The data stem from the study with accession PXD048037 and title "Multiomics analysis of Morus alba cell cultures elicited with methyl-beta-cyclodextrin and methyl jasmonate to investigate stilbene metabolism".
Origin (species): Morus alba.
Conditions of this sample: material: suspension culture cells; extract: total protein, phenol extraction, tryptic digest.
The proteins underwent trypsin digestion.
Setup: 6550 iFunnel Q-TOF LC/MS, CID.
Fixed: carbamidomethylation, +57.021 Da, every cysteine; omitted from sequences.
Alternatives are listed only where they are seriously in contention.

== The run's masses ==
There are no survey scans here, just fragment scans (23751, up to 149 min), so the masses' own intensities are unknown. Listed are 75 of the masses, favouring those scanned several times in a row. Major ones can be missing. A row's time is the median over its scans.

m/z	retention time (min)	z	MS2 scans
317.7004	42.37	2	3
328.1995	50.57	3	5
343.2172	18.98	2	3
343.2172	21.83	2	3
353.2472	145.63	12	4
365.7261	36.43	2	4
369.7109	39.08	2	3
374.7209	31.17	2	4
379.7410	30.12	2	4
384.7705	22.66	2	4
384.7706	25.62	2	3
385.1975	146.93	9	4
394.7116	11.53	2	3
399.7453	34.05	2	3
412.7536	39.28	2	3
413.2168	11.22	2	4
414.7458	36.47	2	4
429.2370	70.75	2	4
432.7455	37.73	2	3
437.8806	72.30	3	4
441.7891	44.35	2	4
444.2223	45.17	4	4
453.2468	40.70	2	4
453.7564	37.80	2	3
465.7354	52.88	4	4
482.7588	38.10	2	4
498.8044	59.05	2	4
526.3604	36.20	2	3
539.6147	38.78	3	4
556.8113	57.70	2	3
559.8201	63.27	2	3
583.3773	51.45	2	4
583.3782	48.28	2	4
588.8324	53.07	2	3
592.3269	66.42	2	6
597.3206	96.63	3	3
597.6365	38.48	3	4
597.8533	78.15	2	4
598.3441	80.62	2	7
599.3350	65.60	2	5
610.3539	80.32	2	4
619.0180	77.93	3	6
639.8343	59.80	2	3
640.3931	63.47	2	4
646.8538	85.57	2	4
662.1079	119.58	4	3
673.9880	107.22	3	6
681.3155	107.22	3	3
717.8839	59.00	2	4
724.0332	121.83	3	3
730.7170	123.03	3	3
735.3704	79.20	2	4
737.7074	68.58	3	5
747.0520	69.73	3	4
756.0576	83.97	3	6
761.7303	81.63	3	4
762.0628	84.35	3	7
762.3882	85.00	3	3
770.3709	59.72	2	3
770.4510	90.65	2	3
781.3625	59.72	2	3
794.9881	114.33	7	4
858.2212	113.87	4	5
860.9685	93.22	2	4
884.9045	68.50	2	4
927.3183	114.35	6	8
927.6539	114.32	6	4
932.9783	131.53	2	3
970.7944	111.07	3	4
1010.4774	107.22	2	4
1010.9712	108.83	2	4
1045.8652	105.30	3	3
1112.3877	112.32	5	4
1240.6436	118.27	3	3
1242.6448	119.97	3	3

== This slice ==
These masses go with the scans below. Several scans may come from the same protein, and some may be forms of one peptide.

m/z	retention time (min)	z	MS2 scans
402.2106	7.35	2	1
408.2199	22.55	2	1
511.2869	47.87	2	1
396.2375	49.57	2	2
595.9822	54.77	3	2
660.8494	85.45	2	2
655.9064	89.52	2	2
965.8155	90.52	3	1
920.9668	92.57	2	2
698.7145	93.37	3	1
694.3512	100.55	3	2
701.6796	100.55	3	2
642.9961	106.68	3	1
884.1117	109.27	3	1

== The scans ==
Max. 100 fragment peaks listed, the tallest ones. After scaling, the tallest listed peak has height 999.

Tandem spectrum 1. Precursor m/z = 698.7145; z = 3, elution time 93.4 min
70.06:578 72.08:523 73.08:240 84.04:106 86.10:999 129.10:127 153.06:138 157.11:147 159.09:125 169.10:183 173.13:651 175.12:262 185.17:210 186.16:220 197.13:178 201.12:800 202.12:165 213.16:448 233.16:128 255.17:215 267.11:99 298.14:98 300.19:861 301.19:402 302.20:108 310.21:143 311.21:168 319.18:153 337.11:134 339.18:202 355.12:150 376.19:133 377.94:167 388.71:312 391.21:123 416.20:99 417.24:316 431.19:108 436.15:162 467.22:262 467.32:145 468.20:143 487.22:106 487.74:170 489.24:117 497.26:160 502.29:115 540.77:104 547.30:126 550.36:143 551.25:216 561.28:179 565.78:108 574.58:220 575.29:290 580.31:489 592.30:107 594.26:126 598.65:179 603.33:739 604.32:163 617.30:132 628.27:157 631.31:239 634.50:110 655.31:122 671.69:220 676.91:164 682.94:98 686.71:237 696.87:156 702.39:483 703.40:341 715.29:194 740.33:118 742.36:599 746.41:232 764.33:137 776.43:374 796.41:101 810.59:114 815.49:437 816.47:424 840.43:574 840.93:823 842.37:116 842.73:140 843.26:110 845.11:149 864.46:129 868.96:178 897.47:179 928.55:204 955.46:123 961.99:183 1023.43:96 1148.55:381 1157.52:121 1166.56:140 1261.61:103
Fragment assignments: y1 +R = 175.12, y3 +EI = 417.24, y4 +W = 603.33, y5 +V = 702.39, y6 +L = 815.49, y7 +I = 928.55, b4 = 467.22, b5 +I = 580.31, b6^2 +P = 339.18, b7 +V = 776.43, b11 = 1166.56, b13^2 +IL = 696.87, b14^2 +V = 746.41, y1-18 = 157.11, b11-18 = 1148.55, b12-18^2 = 631.31, internal-IPV = 310.21, P immonium = 70.06, V immonium = 72.08, L/I immonium = 86.10, W immonium = 159.09
Best hit: HTVEIPVSESSILVWEIR (99%)

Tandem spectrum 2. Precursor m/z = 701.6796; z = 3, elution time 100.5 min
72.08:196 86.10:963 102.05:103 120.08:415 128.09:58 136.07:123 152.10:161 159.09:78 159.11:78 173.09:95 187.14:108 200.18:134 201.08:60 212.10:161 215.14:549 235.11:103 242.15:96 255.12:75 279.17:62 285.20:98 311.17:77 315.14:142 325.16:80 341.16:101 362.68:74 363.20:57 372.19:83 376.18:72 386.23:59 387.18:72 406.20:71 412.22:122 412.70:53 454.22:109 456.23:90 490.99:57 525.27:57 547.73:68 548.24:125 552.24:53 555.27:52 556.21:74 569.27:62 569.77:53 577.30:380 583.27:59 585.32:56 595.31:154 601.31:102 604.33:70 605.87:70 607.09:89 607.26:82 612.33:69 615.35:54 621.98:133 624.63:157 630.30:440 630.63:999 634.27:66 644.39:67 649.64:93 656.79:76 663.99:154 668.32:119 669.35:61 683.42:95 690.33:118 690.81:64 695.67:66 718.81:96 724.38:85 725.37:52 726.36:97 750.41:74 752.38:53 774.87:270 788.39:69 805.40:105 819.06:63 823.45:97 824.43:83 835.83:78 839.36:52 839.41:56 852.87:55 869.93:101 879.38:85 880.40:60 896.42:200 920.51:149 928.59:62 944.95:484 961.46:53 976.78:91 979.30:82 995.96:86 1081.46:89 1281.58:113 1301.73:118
Fragment assignments: y5 = 577.30, y6 +F = 724.38, y7 +V = 823.45, y7^2 = 412.22, y14^2 = 774.87, y15^2 +E = 839.41, y16^2 +N = 896.42, y17^2 +P = 944.95, y17^3 = 630.30, b2 +IT = 215.14, b5 +PNE = 555.27, b9 = 961.46, a2 = 187.14, parent-18^3 = 695.67, V immonium = 72.08, L/I immonium = 86.10, F immonium = 120.08
Best hit: ITPNELAEADGFVFGFPTR + a sodium ion in place of a proton (+21.982 Da) (site open) (40%); alternatively something else (60%)

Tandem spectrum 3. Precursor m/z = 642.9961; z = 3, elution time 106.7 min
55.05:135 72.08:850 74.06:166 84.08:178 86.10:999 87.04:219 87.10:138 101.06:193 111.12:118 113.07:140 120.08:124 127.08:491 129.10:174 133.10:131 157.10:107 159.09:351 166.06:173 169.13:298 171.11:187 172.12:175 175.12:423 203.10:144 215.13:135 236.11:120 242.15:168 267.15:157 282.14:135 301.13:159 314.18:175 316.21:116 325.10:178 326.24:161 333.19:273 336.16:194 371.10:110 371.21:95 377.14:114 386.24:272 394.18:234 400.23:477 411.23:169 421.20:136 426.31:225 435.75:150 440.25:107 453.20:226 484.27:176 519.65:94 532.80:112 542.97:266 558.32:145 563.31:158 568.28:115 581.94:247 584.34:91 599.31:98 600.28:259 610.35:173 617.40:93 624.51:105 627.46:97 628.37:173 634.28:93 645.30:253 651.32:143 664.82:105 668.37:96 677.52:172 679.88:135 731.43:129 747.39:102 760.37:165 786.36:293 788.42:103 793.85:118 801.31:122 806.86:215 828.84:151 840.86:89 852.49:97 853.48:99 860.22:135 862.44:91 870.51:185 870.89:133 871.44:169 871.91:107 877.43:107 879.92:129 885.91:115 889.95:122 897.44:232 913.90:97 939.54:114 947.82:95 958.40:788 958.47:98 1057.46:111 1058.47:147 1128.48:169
Fragment assignments: -
Best hit: no peptide assigned

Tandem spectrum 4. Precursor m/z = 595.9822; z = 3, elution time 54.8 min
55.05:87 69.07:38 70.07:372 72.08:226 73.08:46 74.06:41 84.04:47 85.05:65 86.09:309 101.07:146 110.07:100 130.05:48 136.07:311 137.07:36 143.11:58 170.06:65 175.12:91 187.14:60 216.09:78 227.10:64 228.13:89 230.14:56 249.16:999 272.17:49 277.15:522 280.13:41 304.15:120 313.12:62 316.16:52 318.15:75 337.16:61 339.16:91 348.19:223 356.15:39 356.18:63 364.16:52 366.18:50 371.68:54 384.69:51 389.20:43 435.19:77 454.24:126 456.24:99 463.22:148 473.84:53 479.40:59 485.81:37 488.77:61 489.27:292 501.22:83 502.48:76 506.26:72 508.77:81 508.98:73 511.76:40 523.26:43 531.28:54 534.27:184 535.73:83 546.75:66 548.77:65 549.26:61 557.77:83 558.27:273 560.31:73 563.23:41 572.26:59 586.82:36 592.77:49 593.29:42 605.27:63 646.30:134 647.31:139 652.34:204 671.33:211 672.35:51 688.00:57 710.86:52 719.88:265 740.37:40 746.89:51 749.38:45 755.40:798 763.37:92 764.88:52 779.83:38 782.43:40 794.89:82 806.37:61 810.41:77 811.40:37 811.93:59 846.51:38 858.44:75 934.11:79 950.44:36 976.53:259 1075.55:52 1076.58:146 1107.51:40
Fragment assignments: y1 +R = 175.12, y5 = 489.27, y6 +Y = 652.34, y9 +PVQ = 976.53, y9^2 = 488.77, y13^2 = 719.88, y14^2 +A = 755.40, y15^2 +I = 811.93, b2 +YI = 277.15, b3 +A = 348.19, b7 = 810.41, b8^2 +P = 454.24, y7-17 = 763.37, y13-18^2 = 710.86, y14-17^2 = 746.89, a2 = 249.16, internal-PE = 227.10, internal-VQ = 228.13, internal-PEH = 364.16, internal-EHV = 366.18, P immonium = 70.07, V immonium = 72.08, E-18 immonium = 84.04, L/I immonium = 86.09, Q immonium = 101.07, Y immonium = 136.07
Best hit: YIAPEHVPVQYGGLSR (99%)

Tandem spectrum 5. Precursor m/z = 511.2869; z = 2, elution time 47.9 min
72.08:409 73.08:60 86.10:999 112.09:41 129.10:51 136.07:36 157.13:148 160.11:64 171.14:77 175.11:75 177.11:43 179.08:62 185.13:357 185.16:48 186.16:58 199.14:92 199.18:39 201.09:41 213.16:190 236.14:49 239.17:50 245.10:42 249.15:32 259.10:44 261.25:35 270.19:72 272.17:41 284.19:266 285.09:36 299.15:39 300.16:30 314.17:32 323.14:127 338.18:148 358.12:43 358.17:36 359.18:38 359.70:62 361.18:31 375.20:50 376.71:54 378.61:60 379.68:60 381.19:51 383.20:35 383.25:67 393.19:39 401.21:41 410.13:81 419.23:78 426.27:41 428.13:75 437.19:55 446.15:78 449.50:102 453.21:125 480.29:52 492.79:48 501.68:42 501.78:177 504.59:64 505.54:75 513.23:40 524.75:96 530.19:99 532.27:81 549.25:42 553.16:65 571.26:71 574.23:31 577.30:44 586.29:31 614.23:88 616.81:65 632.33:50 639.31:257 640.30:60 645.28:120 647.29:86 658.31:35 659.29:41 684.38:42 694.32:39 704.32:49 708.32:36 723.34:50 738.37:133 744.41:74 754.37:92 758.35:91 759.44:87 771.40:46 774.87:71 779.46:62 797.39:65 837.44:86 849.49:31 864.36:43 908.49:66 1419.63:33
Fragment assignments: y2 +YR = 338.18, y3 +D = 453.21, y5 +SV = 639.31, y6 +V = 738.37, y7 +V = 837.44, y7^2 = 419.23, y8 +A = 908.49, b2 +IA = 185.13, b3 +V = 284.19, b7 = 684.38, y6-17^2 = 361.18, a2 = 157.13, V immonium = 72.08, L/I immonium = 86.10, R-17 immonium = 112.09
Best hit: IAVVSVDYR (99%)

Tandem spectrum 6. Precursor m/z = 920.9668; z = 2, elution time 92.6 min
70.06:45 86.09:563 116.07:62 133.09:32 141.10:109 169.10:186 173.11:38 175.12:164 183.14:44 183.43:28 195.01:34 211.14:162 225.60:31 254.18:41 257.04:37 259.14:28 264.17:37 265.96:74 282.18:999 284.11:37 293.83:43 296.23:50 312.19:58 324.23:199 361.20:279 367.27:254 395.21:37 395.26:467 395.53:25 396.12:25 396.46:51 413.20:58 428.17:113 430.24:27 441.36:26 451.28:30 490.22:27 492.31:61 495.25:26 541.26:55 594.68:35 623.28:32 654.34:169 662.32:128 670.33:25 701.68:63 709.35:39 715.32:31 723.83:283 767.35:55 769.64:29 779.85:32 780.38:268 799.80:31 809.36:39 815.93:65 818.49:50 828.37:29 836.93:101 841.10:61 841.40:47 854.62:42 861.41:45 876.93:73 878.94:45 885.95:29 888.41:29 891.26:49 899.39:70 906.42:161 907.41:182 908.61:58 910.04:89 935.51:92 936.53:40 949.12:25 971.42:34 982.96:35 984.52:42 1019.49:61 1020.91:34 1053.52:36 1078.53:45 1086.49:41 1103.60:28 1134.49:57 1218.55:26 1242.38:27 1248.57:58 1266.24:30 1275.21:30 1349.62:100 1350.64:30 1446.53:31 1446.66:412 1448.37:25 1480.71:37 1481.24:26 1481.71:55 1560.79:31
Fragment assignments: y1 +R = 175.12, y2 +W = 361.20, y4 +FD = 623.28, y6 +AD = 809.36, y7 +P = 906.42, y8 +L = 1019.49, y10 +ND = 1248.57, y11 +T = 1349.62, y12 +P = 1446.66, y12^2 = 723.83, y13^2 +L = 780.38, y14^2 +I = 836.93, b2 +AP = 169.10, b3 +I = 282.18, b4 +L = 395.26, b5 +P = 492.31, b9 = 935.51, b11 +PA = 1103.60, b14 +DFD = 1480.71, y7-18 = 888.41, y12-17^2 = 715.32, y15-17^2 = 876.93, b3-18 = 264.17, a3 = 254.18, a4 = 367.27, internal-PI = 211.14, internal-LPT = 312.19, internal-PIL = 324.23, internal-PTNDL = 541.26, P immonium = 70.06, L/I immonium = 86.09, b14 13C = 1481.71
Best hit: APILPTNDLPADFDWR (99%)

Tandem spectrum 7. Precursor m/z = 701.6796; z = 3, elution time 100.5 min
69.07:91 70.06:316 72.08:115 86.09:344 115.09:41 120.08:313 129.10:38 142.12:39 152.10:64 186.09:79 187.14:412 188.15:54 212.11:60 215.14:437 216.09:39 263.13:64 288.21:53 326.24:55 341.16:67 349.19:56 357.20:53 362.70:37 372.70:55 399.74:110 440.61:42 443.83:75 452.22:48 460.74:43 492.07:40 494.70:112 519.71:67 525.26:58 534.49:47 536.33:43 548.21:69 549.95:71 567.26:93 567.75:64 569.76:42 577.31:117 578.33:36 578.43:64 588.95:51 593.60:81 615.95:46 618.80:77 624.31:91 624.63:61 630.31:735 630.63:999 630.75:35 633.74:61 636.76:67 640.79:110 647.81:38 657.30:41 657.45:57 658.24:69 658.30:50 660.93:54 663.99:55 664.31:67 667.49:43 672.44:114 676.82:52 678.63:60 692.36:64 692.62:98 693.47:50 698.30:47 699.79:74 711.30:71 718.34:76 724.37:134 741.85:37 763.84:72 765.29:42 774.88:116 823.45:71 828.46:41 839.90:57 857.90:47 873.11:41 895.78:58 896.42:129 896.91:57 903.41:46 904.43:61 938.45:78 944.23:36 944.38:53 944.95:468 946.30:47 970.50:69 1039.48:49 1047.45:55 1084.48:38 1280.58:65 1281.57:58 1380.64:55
Fragment assignments: y5 = 577.31, y6 +F = 724.37, y6^2 = 362.70, y7 +V = 823.45, y8 +F = 970.50, y13^2 = 718.34, y14^2 +L = 774.88, y16^2 +NE = 896.42, y17^2 +P = 944.95, y18^3 +T = 663.99, b2 +IT = 215.14, b12 = 1280.58, a2 = 187.14, P immonium = 70.06, V immonium = 72.08, L/I immonium = 86.09, F immonium = 120.08
Best hit: ITPNELAEADGFVFGFPTR and a sodium ion in place of a proton (+21.982 Da), position not fixed by the fragments (40%); alternatively something else (60%)

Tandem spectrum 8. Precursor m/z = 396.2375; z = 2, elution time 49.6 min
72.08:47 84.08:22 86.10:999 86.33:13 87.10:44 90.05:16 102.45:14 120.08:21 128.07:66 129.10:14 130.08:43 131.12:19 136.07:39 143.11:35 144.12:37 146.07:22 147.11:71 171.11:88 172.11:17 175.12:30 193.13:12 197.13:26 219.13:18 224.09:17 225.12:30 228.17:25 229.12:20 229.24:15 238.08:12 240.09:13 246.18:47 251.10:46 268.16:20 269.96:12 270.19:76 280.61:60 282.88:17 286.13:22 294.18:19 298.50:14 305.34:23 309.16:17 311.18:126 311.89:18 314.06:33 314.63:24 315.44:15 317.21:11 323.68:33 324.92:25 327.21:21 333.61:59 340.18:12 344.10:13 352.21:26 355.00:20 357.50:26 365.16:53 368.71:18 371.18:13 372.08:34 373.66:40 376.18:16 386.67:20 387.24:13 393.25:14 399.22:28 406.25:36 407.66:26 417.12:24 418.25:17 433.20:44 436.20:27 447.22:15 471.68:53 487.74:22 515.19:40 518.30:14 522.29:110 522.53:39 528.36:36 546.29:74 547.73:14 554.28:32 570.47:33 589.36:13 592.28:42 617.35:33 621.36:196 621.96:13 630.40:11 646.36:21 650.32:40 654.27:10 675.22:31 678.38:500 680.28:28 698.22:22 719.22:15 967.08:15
Fragment assignments: y1 +K = 147.11, y2 +V = 246.18, y3 +F = 393.25, y4 +E = 522.29, y5 +V = 621.36, y5^2 = 311.18, y6 +G = 678.38, b2 +LG = 171.11, b3 +V = 270.19, b4 +E = 399.22, b5 +F = 546.29, y1-18 = 129.10, y2-18 = 228.17, parent-18^2 = 387.24, internal-VE = 229.12, internal-VEF = 376.18, V immonium = 72.08, L/I immonium = 86.10
Best hit: LGVEFVK (99%)

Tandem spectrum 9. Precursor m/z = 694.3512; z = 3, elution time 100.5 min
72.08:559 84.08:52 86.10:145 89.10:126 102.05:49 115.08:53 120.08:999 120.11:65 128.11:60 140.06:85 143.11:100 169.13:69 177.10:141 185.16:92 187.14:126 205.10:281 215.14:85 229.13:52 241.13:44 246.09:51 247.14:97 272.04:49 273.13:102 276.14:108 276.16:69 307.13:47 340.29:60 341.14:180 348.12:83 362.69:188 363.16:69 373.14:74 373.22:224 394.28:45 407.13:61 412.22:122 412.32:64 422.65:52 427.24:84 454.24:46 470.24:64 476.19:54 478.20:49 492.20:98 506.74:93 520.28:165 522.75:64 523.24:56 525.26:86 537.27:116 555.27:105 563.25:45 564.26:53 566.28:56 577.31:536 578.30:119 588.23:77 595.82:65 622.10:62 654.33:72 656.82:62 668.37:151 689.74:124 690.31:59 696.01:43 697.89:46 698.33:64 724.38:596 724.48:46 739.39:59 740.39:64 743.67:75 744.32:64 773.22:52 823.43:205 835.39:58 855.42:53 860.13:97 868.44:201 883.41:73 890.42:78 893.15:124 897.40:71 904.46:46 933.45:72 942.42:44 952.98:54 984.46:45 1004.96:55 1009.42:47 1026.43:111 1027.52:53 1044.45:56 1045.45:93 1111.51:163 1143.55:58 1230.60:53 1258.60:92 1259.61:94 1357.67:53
Fragment assignments: y2 +TR = 276.16, y3 +P = 373.22, y4 +F = 520.28, y5 +G = 577.31, y6 +F = 724.38, y6^2 = 362.69, y7 +V = 823.43, y7^2 = 412.22, y9 +GF = 1027.52, y18^2 = 984.46, b2 +IT = 215.14, b5 +PNE = 555.27, b6 +L = 668.37, b7 +A = 739.39, b8 +E = 868.44, b11 +ADG = 1111.51, b12 +F = 1258.60, b13 +V = 1357.67, y13-18^2 = 698.33, b5-18 = 537.27, a2 = 187.14, a12 = 1230.60, internal-GF-28 = 177.10, internal-GF = 205.10, internal-PNE = 341.14, V immonium = 72.08, L/I immonium = 86.10, F immonium = 120.08, b12 13C = 1259.61
Best hit: ITPNELAEADGFVFGFPTR (99%)

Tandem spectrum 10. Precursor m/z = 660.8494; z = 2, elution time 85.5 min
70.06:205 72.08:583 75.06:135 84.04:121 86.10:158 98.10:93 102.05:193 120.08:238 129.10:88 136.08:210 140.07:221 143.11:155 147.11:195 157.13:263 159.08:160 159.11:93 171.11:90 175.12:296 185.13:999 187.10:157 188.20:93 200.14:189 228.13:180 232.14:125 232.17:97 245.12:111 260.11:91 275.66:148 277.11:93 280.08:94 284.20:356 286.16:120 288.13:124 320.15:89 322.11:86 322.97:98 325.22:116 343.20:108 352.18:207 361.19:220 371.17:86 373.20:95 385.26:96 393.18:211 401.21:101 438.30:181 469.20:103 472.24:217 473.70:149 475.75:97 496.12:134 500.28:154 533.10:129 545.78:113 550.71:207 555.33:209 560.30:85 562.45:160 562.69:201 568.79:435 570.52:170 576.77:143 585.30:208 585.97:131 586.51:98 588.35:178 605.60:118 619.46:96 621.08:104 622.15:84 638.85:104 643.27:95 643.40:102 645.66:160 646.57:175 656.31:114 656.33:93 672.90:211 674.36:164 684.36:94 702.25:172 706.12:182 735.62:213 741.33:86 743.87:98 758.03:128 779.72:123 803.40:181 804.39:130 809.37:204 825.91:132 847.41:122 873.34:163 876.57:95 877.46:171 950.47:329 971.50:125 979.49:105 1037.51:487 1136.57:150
Fragment assignments: y1 +R = 175.12, y2 +W = 361.19, y5 +EAL = 674.36, y6 +E = 803.40, y7 +F = 950.47, y8 +S = 1037.51, y9 +V = 1136.57, y9^2 = 568.79, b2 +LA = 185.13, b3 +V = 284.20, b8 = 847.41, b5-18 = 500.28, a2 = 157.13, V immonium = 72.08, L/I immonium = 86.10, F immonium = 120.08
Best hit: LAVSFEEALWR (99%)

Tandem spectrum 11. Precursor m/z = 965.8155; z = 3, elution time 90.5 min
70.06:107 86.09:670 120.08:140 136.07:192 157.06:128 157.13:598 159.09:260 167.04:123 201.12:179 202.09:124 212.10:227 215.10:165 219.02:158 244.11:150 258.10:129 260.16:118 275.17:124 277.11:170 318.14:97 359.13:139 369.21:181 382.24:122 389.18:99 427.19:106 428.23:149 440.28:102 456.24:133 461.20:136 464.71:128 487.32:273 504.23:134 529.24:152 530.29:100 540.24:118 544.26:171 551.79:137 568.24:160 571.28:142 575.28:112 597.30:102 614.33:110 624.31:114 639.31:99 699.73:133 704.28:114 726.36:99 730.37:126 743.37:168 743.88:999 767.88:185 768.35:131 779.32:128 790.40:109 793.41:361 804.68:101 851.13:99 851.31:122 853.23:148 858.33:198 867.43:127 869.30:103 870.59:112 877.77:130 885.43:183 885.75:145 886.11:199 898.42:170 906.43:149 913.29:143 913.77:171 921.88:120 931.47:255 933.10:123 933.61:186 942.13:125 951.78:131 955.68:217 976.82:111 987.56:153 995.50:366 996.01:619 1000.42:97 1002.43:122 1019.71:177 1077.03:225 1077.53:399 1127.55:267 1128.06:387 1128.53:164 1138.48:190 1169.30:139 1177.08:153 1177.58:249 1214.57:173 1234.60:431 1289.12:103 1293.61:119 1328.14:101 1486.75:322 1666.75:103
Fragment assignments: y2 +QK = 275.17, y4 +IV = 487.32, y8 = 987.56, y9^2 +D = 551.79, y13 = 1486.75, y13^2 = 743.88, y14^2 +V = 793.41, y16^2 +EF = 931.47, y18^2 +GA = 995.50, y19^2 +Y = 1077.03, y20^2 +T = 1127.55, y21^2 +V = 1177.08, y22^2 +D = 1234.60, y23^3 +W = 885.43, y25^3 +LG = 942.13, b4 = 428.23, b7 +DVT = 743.37, b8 +Y = 906.43, b6-18 = 624.31, a2 = 157.13, internal-GWD = 359.13, P immonium = 70.06, L/I immonium = 86.09, F immonium = 120.08, Y immonium = 136.07, W immonium = 159.09, y19^2 13C = 1077.53, y21^2 13C = 1177.58
Best hit: ALGWDVTYGAEFVPSAEDHYTVIVQK (90%)

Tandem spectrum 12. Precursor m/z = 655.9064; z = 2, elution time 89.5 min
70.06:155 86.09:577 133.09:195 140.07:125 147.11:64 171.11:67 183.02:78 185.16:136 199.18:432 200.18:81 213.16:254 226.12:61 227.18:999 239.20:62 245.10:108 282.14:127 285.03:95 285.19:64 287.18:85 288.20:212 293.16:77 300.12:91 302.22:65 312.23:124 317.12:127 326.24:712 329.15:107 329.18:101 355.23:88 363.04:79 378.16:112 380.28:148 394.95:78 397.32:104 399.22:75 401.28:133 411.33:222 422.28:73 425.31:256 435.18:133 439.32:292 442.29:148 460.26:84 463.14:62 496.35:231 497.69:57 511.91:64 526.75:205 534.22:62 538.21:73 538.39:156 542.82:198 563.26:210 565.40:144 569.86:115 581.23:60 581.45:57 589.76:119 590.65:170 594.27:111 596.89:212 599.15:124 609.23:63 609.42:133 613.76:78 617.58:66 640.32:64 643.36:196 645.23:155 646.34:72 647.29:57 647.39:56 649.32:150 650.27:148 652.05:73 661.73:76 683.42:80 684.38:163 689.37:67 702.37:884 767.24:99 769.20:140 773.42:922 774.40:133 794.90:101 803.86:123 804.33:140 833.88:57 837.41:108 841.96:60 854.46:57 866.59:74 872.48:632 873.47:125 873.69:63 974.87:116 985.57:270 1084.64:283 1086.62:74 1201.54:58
Fragment assignments: y2 +LR = 288.20, y6 = 702.37, y7 +A = 773.42, y8 +V = 872.48, y9 +L = 985.57, y10 +V = 1084.64, y10^2 = 542.82, b2 +IL = 227.18, b3 +V = 326.24, b4 +L = 439.32, b5 +V = 538.39, b6 +A = 609.42, y6-18 = 684.38, y8-18 = 854.46, a2 = 199.18, a4 = 411.33, parent-17^2 = 647.39, internal-VLV = 312.23, internal-LVLV = 425.31, L/I immonium = 86.09
Best hit: ILVLVAGEDILR (99%)

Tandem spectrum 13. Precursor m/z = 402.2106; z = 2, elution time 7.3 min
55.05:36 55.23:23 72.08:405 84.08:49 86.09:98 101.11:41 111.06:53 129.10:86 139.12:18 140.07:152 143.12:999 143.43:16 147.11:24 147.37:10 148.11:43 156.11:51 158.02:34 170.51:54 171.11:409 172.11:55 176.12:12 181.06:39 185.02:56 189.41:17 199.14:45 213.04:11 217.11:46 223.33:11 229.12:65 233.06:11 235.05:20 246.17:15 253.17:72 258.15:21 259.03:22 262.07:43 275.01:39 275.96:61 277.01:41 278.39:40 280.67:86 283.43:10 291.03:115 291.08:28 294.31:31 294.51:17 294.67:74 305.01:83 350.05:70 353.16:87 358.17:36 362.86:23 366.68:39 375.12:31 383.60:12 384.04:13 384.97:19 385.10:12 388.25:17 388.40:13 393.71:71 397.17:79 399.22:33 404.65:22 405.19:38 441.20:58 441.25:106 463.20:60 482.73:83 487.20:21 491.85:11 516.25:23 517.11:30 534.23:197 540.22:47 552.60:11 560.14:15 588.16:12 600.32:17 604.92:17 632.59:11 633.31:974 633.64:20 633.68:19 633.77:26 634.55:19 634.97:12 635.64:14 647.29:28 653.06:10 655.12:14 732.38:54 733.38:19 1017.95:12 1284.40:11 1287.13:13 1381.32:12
Fragment assignments: y1 +K = 147.11, y3 +EE = 405.19, y4 +E = 534.23, y5 +V = 633.31, y6 +V = 732.38, b2 +AV = 171.11, b4 +VE = 399.22, y2-18 = 258.15, a2 = 143.12, internal-VV = 199.14, internal-VE = 229.12, internal-VEEE = 487.20, V immonium = 72.08, K immonium = 101.11
Best hit: AVVEEEK (95%)

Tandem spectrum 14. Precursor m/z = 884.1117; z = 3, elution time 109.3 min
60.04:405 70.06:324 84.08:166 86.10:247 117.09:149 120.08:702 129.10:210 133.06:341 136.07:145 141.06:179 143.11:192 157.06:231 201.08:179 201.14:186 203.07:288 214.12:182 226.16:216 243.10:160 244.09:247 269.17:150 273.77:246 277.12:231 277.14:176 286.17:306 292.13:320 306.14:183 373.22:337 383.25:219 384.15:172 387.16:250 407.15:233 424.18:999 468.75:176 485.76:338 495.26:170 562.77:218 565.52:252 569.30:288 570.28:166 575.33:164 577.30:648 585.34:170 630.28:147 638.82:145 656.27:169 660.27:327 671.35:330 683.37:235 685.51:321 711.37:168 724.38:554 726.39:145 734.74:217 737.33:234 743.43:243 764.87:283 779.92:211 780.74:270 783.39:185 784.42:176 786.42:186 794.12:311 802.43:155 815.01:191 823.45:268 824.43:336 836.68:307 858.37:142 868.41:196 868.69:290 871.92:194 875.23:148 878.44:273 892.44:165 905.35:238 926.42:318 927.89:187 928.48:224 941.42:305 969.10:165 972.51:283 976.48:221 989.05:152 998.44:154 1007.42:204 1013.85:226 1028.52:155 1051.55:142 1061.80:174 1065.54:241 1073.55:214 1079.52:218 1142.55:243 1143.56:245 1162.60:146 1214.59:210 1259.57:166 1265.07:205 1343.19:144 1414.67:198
Fragment assignments: y3 +PTR = 373.22, y5 +GF = 577.30, y6 +F = 724.38, y7 +V = 823.45, y8^2 +F = 485.76, y10 +DG = 1142.55, b2 +SD = 203.07, b5 +VPK(+43.01) = 570.28, b6 +I = 683.37, b7 +T = 784.42, b10^2 +PNE = 562.77, b19-18^2 = 1028.52, a1 = 60.04, parent-17^3 = 878.44, internal-ADG = 244.09, P immonium = 70.06, L/I immonium = 86.10, F immonium = 120.08, y10 13C = 1143.56
Best hit: SDVPK(+43.01)ITPNELAEADGFVFGFPTR (40%); alternatively something else (60%)

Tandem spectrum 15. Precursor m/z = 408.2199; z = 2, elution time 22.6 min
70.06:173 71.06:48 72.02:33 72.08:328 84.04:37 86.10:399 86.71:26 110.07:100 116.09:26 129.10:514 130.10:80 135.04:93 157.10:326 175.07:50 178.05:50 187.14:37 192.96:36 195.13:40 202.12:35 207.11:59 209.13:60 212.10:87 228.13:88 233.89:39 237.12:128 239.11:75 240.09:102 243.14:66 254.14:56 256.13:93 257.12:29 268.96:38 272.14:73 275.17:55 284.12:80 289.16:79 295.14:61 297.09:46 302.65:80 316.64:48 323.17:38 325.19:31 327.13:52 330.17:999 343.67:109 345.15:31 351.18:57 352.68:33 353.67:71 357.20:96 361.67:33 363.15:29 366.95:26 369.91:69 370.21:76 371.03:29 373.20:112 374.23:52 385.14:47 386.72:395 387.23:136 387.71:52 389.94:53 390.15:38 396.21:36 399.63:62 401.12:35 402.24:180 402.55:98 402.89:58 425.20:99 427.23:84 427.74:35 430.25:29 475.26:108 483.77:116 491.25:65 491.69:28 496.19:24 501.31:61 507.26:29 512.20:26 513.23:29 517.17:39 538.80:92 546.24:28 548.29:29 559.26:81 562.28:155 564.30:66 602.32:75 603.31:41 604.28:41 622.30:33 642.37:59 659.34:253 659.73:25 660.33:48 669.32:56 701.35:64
Fragment assignments: y2 +QK = 275.17, y4 +DT = 491.25, y5 +A = 562.28, y6 +P = 659.34, y6^2 = 330.17, b1 +(+43.01)-L = 157.10, b3 +PA = 325.19, b6 +DTQ = 669.32, y4-18^2 = 237.12, a1 = 129.10, internal-PAD = 284.12, P immonium = 70.06, Q-17 immonium = 84.04, L/I immonium = 86.10
Best hit: (+43.01)-LPADTQK (85%); alternatively something else (15%)

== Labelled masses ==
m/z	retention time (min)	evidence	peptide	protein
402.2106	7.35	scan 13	AVVEEEK	Patellin-3 (W9RNQ0)
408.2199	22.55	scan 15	(+43.01)-LPADTQK	Cysteine proteinase 15A (W9S1N3)
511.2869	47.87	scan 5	IAVVSVDYR	Putative carboxylesterase 2 (W9QXL6)
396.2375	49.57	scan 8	LGVEFVK	Lactoylglutathione lyase (W9SXH6)
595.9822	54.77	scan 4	YIAPEHVPVQYGGLSR	Patellin-3 (W9RNQ0)
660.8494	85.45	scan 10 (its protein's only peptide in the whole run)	LAVSFEEALWR	Uncharacterized protein (W9RZ32) (rests on one peptide)
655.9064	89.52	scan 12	ILVLVAGEDILR	Putative carboxylesterase 2 (W9QXL6)
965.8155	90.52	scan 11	ALGWDVTYGAEFVPSAEDHYTVIVQK	Patellin-3 (W9RNQ0)
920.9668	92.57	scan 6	APILPTNDLPADFDWR	Cysteine proteinase 15A (W9S1N3)
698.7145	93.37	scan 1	HTVEIPVSESSILVWEIR	Patellin-3 (W9RNQ0)
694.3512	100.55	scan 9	ITPNELAEADGFVFGFPTR	NAD(P)H dehydrogenase (quinone) (W9SHP8)
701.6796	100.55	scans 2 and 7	ITPNELAEADGFVFGFPTR, carrying a sodium ion in place of a proton (+21.982 Da) at an undetermined site (only a guess)	NAD(P)H dehydrogenase (quinone) (W9SHP8), if the peptide is right
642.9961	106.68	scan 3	unknown	-
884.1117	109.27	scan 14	SDVPK(+43.01)ITPNELAEADGFVFGFPTR (only a guess)	NAD(P)H dehydrogenase (quinone) (W9SHP8), if the peptide is right

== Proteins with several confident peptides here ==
- Scans 1, 4, 11 and 13: 4 peptides of Patellin-3 (L484_008304, W9RNQ0, Morus notabilis). These scans cover residues 73-79, 505-520 and 543-586 of its 635 residues.
- Scans 5 and 12: 2 peptides of Putative carboxylesterase 2 (L484_003376, W9QXL6, Morus notabilis). These scans cover residues 109-117 and 257-268 of its 323 residues.
- Scans 6 and 15: 2 peptides of Cysteine proteinase 15A (L484_019413, W9S1N3, Morus notabilis). These scans cover residues 120-142 of its 372 residues.